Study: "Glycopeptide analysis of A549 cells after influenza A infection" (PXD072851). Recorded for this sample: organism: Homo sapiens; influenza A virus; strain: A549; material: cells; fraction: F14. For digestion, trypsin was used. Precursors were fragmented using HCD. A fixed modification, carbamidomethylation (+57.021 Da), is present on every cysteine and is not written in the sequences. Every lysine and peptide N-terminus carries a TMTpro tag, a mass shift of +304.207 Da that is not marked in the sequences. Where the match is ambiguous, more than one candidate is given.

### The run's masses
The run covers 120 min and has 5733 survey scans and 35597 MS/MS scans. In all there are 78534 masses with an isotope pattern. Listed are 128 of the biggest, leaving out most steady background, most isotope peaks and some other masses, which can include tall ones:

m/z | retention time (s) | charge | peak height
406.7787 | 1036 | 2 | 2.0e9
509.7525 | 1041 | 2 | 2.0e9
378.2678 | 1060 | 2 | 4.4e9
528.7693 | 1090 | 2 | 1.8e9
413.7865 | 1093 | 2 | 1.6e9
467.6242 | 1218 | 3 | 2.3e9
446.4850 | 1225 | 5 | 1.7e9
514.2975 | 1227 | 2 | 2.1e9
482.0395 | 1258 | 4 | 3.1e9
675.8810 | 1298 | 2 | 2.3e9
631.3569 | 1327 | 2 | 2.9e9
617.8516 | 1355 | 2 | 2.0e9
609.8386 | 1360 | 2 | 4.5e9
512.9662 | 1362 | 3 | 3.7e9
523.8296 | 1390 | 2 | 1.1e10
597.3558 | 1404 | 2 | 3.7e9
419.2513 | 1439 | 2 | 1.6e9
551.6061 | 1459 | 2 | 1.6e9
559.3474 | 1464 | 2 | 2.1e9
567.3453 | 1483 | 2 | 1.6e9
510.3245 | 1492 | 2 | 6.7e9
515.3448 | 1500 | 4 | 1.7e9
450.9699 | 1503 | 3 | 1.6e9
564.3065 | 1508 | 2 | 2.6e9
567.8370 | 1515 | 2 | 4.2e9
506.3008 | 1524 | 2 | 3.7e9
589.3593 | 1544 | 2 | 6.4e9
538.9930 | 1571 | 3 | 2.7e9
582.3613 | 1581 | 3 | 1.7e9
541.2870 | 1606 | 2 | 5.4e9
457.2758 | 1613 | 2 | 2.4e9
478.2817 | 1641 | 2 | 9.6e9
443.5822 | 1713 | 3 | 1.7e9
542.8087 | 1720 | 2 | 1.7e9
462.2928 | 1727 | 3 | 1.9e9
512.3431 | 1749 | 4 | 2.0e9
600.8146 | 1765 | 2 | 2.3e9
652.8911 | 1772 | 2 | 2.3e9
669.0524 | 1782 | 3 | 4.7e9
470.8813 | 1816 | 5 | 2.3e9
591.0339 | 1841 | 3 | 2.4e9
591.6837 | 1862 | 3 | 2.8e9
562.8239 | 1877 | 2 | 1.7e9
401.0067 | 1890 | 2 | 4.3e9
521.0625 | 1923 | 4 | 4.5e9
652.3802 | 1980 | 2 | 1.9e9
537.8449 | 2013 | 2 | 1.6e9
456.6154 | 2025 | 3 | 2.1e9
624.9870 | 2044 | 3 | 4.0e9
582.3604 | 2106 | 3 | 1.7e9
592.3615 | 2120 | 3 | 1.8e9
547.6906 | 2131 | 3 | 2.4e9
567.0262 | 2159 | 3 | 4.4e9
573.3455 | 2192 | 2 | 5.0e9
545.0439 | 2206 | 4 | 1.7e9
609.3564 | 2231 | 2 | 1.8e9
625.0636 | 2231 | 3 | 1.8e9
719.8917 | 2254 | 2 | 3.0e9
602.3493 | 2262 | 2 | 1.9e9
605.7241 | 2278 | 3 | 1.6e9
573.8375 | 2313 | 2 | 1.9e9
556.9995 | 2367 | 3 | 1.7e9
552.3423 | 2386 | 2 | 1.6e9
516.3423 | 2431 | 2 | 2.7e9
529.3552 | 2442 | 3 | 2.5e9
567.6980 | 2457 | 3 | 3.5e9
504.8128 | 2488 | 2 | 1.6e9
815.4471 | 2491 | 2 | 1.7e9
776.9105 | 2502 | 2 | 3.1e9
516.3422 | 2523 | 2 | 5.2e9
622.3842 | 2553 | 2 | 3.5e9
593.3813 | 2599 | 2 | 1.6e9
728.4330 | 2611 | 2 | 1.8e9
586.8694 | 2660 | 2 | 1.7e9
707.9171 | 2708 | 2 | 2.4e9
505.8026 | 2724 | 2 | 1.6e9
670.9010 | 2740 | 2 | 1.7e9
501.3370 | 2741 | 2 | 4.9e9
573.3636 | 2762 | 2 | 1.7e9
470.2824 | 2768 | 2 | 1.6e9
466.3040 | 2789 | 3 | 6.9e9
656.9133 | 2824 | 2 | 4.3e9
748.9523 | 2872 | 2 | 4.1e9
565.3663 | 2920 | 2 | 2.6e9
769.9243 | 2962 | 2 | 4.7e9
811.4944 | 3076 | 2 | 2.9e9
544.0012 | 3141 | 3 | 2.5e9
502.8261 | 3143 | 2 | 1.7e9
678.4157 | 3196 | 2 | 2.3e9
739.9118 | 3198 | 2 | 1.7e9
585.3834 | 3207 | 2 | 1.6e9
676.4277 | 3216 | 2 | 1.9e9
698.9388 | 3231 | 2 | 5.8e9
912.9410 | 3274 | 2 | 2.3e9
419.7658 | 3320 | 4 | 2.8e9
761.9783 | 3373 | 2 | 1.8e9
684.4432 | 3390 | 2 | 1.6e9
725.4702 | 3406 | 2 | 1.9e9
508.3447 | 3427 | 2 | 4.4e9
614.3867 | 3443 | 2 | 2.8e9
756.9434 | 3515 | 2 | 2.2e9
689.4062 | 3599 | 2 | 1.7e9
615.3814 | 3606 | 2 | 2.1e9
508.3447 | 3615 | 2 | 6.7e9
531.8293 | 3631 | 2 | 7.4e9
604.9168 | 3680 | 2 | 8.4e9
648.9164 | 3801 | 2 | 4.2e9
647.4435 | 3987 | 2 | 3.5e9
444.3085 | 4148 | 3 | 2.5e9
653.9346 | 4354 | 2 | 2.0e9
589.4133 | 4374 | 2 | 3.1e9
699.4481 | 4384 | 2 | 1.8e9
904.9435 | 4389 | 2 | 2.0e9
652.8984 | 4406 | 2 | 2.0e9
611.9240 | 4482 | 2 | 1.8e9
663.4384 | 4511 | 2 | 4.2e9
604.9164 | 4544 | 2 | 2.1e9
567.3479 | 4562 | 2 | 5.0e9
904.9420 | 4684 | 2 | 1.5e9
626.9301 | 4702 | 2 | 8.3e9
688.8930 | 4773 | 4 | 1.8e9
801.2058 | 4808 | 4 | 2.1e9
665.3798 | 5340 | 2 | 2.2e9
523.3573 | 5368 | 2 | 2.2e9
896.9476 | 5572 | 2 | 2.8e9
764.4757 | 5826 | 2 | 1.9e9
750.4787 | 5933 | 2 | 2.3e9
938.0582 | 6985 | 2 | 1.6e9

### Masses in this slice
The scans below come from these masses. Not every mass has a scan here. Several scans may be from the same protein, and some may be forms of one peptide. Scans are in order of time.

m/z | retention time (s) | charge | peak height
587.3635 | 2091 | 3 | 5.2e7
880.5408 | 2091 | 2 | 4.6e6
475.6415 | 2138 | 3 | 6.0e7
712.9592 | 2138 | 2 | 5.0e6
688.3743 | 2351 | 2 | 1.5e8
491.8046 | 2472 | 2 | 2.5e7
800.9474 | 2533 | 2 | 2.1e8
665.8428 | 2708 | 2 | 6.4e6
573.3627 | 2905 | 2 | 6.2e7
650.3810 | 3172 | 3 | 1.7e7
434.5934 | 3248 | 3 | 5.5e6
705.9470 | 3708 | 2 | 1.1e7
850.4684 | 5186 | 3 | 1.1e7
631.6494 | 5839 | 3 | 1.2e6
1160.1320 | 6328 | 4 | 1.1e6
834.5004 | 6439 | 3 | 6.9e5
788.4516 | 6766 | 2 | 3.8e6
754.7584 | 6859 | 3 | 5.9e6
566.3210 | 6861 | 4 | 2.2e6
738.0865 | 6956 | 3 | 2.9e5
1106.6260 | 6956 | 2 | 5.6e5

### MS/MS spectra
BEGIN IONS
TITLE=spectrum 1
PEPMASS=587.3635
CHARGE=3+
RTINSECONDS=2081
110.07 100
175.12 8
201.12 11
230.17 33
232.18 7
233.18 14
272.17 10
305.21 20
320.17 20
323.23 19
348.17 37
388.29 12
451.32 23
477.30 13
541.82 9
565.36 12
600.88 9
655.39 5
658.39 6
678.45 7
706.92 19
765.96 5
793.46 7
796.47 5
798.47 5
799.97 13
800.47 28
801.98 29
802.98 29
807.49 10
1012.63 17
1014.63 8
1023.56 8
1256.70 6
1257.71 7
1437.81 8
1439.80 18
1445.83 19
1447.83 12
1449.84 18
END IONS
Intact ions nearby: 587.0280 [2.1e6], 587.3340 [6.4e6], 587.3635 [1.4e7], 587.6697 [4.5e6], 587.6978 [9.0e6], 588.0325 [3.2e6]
Peak labels: 451.32 [y1 +K], 565.36 [y2 +N], 678.45 [y3 +L], 807.49 [y4 +E], 1023.56 [y6 +TD], 477.30 [b3++ +KTD], 541.82 [b4++ +E], 655.39 [b6++ +LN], 305.21 [tag ion]
Match: KTDELNK (90%)

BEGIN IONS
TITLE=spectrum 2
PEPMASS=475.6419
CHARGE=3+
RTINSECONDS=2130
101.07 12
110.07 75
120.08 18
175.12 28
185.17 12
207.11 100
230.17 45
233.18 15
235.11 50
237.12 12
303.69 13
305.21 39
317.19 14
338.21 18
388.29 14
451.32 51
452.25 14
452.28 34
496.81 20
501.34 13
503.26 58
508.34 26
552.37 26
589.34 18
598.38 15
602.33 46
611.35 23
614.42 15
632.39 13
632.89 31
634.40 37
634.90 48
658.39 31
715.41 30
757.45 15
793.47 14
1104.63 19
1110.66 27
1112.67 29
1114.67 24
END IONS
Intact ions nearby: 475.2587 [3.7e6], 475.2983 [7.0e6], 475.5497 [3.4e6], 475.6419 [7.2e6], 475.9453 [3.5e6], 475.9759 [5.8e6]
Peak labels: 451.32 [y1 +K], 552.37 [y2 +T], 338.21 [b3++ +VRD], 658.39 [b3-NH3], 757.45 [b4-NH3], 305.21 [tag ion]
Match: VRDVVTK (90%)

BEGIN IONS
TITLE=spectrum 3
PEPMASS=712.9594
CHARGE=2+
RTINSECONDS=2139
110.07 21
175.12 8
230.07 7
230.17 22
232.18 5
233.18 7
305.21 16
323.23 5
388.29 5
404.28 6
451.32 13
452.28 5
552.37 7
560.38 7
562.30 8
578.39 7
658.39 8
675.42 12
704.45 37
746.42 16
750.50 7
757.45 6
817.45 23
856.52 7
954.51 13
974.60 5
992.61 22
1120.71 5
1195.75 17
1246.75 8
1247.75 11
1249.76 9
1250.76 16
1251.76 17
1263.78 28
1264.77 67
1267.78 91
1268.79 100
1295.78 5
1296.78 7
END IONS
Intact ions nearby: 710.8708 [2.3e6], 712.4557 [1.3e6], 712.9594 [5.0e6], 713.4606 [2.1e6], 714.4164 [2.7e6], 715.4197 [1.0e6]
Peak labels: 451.32 [y1 +K], 552.37 [y2 +T], 750.50 [y4 +VV], 404.28 [b1 +V], 560.38 [b2 +R], 974.60 [b6], 658.39 [b3-NH3], 757.45 [b4-NH3], 856.52 [b5-NH3], 704.45 [precursor-NH3++], 305.21 [tag ion]
Match: VRDVVTK (99%)

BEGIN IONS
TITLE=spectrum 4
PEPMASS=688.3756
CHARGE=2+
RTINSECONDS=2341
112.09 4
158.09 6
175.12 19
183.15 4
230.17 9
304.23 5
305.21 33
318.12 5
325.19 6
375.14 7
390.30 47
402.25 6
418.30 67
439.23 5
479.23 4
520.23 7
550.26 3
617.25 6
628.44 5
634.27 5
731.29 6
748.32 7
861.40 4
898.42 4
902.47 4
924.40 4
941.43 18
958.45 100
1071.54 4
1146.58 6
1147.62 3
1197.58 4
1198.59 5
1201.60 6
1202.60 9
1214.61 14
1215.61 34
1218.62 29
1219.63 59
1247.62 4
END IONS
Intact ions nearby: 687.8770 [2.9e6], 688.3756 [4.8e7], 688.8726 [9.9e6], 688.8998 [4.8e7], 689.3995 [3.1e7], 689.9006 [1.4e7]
Peak labels: 175.12 [y1 +R], 520.23 [y5], 634.27 [y6 +N], 748.32 [y7 +N], 861.40 [y8 +L], 958.45 [y9 +P], 418.30 [b1 +I], 628.44 [b3 +PL], 158.09 [y1-NH3], 318.12 [y2-NH3], 375.14 [y3-NH3], 617.25 [y6-NH3], 731.29 [y7-NH3], 941.43 [y9-NH3], 390.30 [a1], 325.19 [internal PLN], 439.23 [internal PLNN], 112.09 [immonium R-NH3], 305.21 [tag ion]
Match: IPLNNGAGCR (99%)

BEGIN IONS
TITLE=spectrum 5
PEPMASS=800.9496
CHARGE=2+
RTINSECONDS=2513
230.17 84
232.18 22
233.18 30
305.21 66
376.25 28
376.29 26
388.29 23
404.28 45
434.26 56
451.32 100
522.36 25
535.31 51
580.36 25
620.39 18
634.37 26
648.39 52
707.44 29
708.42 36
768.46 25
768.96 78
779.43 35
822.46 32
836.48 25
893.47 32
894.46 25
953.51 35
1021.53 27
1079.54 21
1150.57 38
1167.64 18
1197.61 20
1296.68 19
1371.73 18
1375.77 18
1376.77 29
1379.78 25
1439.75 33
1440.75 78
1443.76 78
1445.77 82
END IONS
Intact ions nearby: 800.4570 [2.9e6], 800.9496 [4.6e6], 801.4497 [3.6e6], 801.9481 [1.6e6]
Peak labels: 451.32 [y1 +K], 522.36 [y2 +A], 707.44 [y4 +GQ], 836.48 [y5 +E], 1197.61 [y8 +TEM], 404.28 [b1 +V], 634.37 [b3 +TE], 894.46 [b5 +ME], 1079.54 [b7 +GQ], 1150.57 [b8 +A], 376.29 [a1], 305.21 [tag ion]
Match: VTEMEGQAK (90%)

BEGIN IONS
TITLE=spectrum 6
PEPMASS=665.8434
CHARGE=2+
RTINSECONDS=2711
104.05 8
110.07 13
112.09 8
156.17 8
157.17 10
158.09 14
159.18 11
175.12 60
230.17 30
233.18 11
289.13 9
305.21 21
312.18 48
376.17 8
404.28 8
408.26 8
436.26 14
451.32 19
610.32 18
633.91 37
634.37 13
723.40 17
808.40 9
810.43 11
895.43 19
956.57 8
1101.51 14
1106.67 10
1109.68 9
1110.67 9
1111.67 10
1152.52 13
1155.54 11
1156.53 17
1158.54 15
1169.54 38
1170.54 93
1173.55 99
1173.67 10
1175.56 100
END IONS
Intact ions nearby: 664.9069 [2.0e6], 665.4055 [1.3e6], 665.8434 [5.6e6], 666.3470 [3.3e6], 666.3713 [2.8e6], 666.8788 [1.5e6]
Peak labels: 175.12 [y1 +R], 808.40 [y7], 895.43 [y8 +S], 436.26 [b1 +M], 610.32 [b3 +SS], 723.40 [b4 +L], 810.43 [b5 +S], 158.09 [y1-NH3], 289.13 [y2-NH3], 376.17 [y3-NH3], 408.26 [a1], 104.05 [immonium M], 112.09 [immonium R-NH3], 305.21 [tag ion]
Match: MSSLSQSMR (99%)

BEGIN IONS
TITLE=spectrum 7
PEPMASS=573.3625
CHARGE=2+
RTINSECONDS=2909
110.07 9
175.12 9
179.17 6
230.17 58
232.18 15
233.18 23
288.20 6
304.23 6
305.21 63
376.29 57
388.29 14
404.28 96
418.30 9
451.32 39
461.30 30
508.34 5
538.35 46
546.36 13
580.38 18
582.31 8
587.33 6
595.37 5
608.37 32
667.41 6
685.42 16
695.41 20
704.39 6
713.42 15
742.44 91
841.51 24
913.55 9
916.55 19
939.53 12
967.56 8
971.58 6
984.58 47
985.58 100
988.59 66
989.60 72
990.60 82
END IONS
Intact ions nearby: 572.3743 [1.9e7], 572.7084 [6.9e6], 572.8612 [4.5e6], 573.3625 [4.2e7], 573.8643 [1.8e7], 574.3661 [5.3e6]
Peak labels: 175.12 [y1 +R], 288.20 [y2 +L], 538.35 [y4 +LH], 595.37 [y5 +G], 742.44 [y6 +F], 404.28 [b1 +V], 608.37 [b3 +FG], 971.58 [b6 +LHL], 376.29 [a1], 580.38 [a3], 110.07 [immonium H], 305.21 [tag ion]
Match: VFGLHLR (95%)

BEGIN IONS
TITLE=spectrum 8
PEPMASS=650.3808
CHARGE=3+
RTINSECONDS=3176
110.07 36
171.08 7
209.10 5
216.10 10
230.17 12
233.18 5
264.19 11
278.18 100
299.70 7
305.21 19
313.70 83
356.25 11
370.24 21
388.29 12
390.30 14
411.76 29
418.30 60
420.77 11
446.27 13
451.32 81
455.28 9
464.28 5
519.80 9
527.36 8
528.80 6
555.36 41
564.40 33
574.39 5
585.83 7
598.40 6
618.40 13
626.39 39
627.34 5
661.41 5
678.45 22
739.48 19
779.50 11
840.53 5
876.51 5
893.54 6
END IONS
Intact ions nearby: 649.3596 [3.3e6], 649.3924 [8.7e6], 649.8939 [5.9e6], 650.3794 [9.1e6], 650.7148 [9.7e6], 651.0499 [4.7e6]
Peak labels: 451.32 [y1 +K], 564.40 [y2 +L], 678.45 [y3 +N], 779.50 [y4 +T], 893.54 [y5 +N], 418.30 [b1 +I], 555.36 [b2 +H], 278.18 [b2++], 626.39 [b3 +A], 313.70 [b3++], 739.48 [b4 +L], 370.24 [b4++], 840.53 [b5 +T], 420.77 [b5++], 464.28 [b6++ +S], 528.80 [b7++ +E], 585.83 [b8++ +N], 661.41 [y3-NH3], 876.51 [y5-NH3], 411.76 [b5-H2O++], 455.28 [b6-H2O++], 519.80 [b7-H2O++], 627.34 [b9-H2O++], 390.30 [a1], 527.36 [a2], 598.40 [a3], 209.10 [internal HA], 216.10 [internal NT], 110.07 [immonium H], 305.21 [tag ion]
Match: IHALTSENTNLK (99%)

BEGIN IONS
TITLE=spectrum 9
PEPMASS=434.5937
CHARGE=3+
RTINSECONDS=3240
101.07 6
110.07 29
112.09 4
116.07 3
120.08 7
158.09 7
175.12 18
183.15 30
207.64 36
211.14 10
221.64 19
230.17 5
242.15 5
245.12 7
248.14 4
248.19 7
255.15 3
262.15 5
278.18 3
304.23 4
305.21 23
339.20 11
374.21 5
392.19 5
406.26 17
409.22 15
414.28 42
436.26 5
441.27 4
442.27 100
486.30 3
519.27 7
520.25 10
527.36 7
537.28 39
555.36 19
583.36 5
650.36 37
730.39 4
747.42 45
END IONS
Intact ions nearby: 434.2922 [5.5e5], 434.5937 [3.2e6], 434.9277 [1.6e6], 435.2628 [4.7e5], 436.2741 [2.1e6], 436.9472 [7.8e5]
Peak labels: 175.12 [y1 +R], 262.15 [y2 +S], 409.22 [y3 +F], 537.28 [y4 +Q], 650.36 [y5 +L], 747.42 [y6 +P], 374.21 [y6++], 442.27 [b1 +H], 221.64 [b1++], 555.36 [b2 +L], 278.18 [b2++], 158.09 [y1-NH3], 245.12 [y2-NH3], 392.19 [y3-NH3], 519.27 [y4-H2O], 520.25 [y4-NH3], 730.39 [y6-NH3], 414.28 [a1], 527.36 [a2], 183.15 [internal LP-CO], 211.14 [internal LP], 242.15 [internal LQ], 339.20 [internal PLQ], 101.07 [immonium Q], 110.07 [immonium H], 112.09 [immonium R-NH3], 120.08 [immonium F], 305.21 [tag ion]
Match: HLPLQFSR (99%)

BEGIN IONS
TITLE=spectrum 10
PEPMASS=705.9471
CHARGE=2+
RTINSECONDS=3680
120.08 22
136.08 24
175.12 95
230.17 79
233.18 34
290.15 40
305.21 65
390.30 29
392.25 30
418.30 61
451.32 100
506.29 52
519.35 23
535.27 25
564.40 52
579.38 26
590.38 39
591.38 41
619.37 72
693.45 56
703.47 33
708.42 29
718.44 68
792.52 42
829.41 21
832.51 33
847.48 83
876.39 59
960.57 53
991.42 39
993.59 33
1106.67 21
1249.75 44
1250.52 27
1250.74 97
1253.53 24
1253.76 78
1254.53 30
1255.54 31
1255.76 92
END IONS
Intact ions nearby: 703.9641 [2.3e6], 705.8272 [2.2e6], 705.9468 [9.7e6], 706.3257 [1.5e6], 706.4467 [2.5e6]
Peak labels: 451.32 [y1 +K], 564.40 [y2 +L], 693.45 [y3 +E], 792.52 [y4 +V], 392.25 [b1 +S], 506.29 [b2 +N], 619.37 [b3 +I], 718.44 [b4 +V], 847.48 [b5 +E], 960.57 [b6 +L], 591.38 [a3], 305.21 [tag ion]
Match: SNIVELK (99%)

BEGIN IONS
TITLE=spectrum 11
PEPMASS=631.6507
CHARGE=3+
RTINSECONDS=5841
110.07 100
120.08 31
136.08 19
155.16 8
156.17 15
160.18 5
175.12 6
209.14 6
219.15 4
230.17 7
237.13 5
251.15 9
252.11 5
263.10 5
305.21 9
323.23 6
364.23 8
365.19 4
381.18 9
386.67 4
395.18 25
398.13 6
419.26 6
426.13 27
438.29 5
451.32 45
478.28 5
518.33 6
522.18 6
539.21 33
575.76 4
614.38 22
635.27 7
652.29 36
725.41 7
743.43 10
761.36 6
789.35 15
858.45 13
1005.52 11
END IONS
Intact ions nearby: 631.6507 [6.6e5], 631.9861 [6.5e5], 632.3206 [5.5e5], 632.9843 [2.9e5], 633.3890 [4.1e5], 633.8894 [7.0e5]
Peak labels: no assignments
Match: unassigned

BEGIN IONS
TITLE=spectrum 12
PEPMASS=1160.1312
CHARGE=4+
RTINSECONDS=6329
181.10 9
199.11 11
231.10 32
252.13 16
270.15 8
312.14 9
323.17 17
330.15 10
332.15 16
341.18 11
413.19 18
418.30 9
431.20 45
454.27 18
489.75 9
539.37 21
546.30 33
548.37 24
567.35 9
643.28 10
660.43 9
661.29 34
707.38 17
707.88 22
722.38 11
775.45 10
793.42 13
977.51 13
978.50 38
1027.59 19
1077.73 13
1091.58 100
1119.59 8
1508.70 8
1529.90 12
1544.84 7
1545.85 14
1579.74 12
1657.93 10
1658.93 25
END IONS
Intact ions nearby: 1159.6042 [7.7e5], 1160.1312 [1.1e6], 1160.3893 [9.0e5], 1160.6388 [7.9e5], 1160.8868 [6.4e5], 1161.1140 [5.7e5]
Peak labels: 548.37 [y2 +PK], 1077.73 [y4 +PK], 539.37 [y4++], 1529.90 [y23++], 418.30 [b1 +L], 660.43 [b3 +LE], 775.45 [b4 +D], 977.51 [b6 +SD], 1508.70 [b11], 1579.74 [b12 +A]
Match: LLEDSDSEDEAAPSPLQPALRPNPTAILDEAPKPK (60%) / another sequence or form (40%)

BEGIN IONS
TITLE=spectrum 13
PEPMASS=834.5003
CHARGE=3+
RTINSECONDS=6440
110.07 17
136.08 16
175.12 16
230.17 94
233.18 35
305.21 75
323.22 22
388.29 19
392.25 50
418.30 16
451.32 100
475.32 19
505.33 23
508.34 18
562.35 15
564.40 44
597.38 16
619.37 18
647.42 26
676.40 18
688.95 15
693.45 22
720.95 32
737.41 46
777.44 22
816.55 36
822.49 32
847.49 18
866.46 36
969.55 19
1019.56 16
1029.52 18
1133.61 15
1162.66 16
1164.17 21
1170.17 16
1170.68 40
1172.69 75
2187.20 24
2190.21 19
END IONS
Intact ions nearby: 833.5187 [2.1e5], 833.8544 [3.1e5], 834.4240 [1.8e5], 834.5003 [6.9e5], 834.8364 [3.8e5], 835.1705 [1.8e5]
Peak labels: 451.32 [y1 +K], 564.40 [y2 +L], 693.45 [y3 +E], 822.49 [y4 +E], 392.25 [b1 +S], 505.33 [b2 +L], 619.37 [b3 +N], 676.40 [b4 +G], 777.44 [b5 +T], 1019.56 [b7 +IE], 1133.61 [b8 +N], 305.21 [tag ion]
Match: SLNGTIENLKEELK via the M+1 peak (99%)

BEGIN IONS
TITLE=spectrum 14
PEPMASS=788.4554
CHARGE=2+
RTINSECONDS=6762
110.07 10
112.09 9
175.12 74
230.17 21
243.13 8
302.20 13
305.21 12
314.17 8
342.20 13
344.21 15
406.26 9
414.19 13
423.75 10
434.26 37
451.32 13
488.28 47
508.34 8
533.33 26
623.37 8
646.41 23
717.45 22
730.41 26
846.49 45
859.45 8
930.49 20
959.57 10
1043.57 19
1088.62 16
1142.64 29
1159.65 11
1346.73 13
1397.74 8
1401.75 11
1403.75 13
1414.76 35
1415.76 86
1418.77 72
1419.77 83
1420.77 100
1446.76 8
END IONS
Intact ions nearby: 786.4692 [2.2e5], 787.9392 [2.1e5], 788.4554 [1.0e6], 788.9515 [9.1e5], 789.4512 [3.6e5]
Peak labels: 175.12 [y1 +R], 488.28 [y4 +ALE], 730.41 [y6 +LE], 859.45 [y7 +E], 930.49 [y8 +A], 1043.57 [y9 +L], 1142.64 [y10 +V], 434.26 [b1 +E], 533.33 [b2 +V], 646.41 [b3 +L], 717.45 [b4 +A], 846.49 [b5 +E], 959.57 [b6 +L], 1088.62 [b7 +E], 1159.65 [b8 +A], 406.26 [a1], 243.13 [internal EL], 314.17 [internal LAE], 112.09 [immonium R-NH3], 305.21 [tag ion]
Match: EVLAELEALER (90%)

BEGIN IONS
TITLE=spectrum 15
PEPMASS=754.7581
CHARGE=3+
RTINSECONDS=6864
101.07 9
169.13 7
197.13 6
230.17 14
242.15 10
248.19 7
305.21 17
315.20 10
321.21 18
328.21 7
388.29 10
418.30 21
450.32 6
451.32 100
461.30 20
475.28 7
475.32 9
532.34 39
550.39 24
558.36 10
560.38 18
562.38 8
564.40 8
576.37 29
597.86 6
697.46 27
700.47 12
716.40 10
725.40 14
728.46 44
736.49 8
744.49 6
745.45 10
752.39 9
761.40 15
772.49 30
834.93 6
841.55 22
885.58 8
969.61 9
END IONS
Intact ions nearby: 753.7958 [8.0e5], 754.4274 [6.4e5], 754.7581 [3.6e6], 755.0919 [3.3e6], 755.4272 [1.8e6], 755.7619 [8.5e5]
Peak labels: 451.32 [y1 +K], 550.39 [y2 +V], 697.46 [y3 +F], 418.30 [b1 +L], 475.32 [b2 +G], 576.37 [b3 +T], 772.49 [b5 +PV], 885.58 [b6 +L], 558.36 [b3-H2O], 744.49 [a5], 242.15 [internal ALG], 101.07 [immonium Q], 305.21 [tag ion]
Match: LGTPVLQALGDGDFVK, carrying an aluminium ion in place of three protons (+23.958 Da) at an undetermined site (90%)

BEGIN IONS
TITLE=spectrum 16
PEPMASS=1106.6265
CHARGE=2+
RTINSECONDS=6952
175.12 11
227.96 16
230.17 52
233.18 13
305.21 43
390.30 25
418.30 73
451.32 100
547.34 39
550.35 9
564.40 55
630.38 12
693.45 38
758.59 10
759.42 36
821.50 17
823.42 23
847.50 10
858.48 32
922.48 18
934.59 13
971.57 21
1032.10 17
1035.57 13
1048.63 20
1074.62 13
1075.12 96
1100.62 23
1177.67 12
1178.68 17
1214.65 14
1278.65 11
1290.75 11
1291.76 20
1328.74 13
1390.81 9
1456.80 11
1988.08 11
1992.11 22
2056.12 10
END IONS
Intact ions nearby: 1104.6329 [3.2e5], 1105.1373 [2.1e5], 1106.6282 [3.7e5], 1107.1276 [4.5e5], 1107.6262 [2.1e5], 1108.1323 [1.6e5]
Peak labels: 451.32 [y1 +K], 564.40 [y2 +L], 693.45 [y3 +E], 821.50 [y4 +Q], 934.59 [y5 +L], 1048.63 [y6 +N], 1177.67 [y7 +E], 1290.75 [y8 +L], 418.30 [b1 +L], 547.34 [b2 +E], 823.42 [b4 +M[+15.9949]E], 922.48 [b5 +V], 1035.57 [b6 +L], 1278.65 [b8 +EN], 630.38 [b3-CH4SO], 759.42 [b4-CH4SO], 858.48 [b5-CH4SO], 971.57 [b6-CH4SO], 1214.65 [b8-CH4SO], 390.30 [a1], 1074.62 [precursor-CH4SO++], 305.21 [tag ion], 1178.68 [y7 iso1]
Match: LEM[+15.9949]EVLENLQELK (99%)

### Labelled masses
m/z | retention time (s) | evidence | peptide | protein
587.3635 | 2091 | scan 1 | KTDELNK | UACA
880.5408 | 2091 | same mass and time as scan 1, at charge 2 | KTDELNK | UACA
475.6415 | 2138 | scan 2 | VRDVVTK | TRAP1
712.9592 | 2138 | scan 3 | VRDVVTK | TRAP1
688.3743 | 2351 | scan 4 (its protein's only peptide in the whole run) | IPLNNGAGCR | ERGIC1 (rests on one peptide)
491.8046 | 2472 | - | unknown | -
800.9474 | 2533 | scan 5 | VTEMEGQAK | UACA
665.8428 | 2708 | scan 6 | MSSLSQSMR | UACA
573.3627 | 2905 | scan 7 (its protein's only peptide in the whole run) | VFGLHLR | NDN (rests on one peptide)
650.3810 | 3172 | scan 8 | IHALTSENTNLK | UACA
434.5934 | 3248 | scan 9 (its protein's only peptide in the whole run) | HLPLQFSR | POLA1 (rests on one peptide)
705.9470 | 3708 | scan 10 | SNIVELK | UACA
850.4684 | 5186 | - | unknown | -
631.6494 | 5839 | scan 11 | unknown | -
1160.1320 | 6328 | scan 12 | LLEDSDSEDEAAPSPLQPALRPNPTAILDEAPKPK (uncertain) | YJU2, if the peptide is right
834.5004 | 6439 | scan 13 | SLNGTIENLKEELK via the M+1 peak | UACA
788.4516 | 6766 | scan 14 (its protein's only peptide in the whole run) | EVLAELEALER | PCK2 (rests on one peptide)
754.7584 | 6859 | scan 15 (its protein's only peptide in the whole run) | LGTPVLQALGDGDFVK with an aluminium ion in place of three protons (+23.958 Da) (unlocalised) | PCK2 (rests on one peptide)
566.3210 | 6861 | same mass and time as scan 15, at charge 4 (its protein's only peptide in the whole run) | LGTPVLQALGDGDFVK with an aluminium ion in place of three protons (+23.958 Da) (unlocalised) | PCK2 (rests on one peptide)
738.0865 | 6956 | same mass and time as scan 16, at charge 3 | LEM[+15.9949]EVLENLQELK | YJU2
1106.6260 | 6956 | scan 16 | LEM[+15.9949]EVLENLQELK | YJU2

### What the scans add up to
- Scans 1, 5, 6, 8, 10 and 13: 6 peptides of Uveal autoantigen with coiled-coil domains and ankyrin repeats (UACA, Q9BZF9). These scans cover residues 609-617, 818-824, 841-852, 932-940, 1064-1070 and 1123-1136 of its 1416 residues.
- Scans 14 and 15: 2 peptides of Phosphoenolpyruvate carboxykinase [GTP], mitochondrial (PCK2, Q16822). These scans cover residues 194-209 and 625-635 of its 640 residues.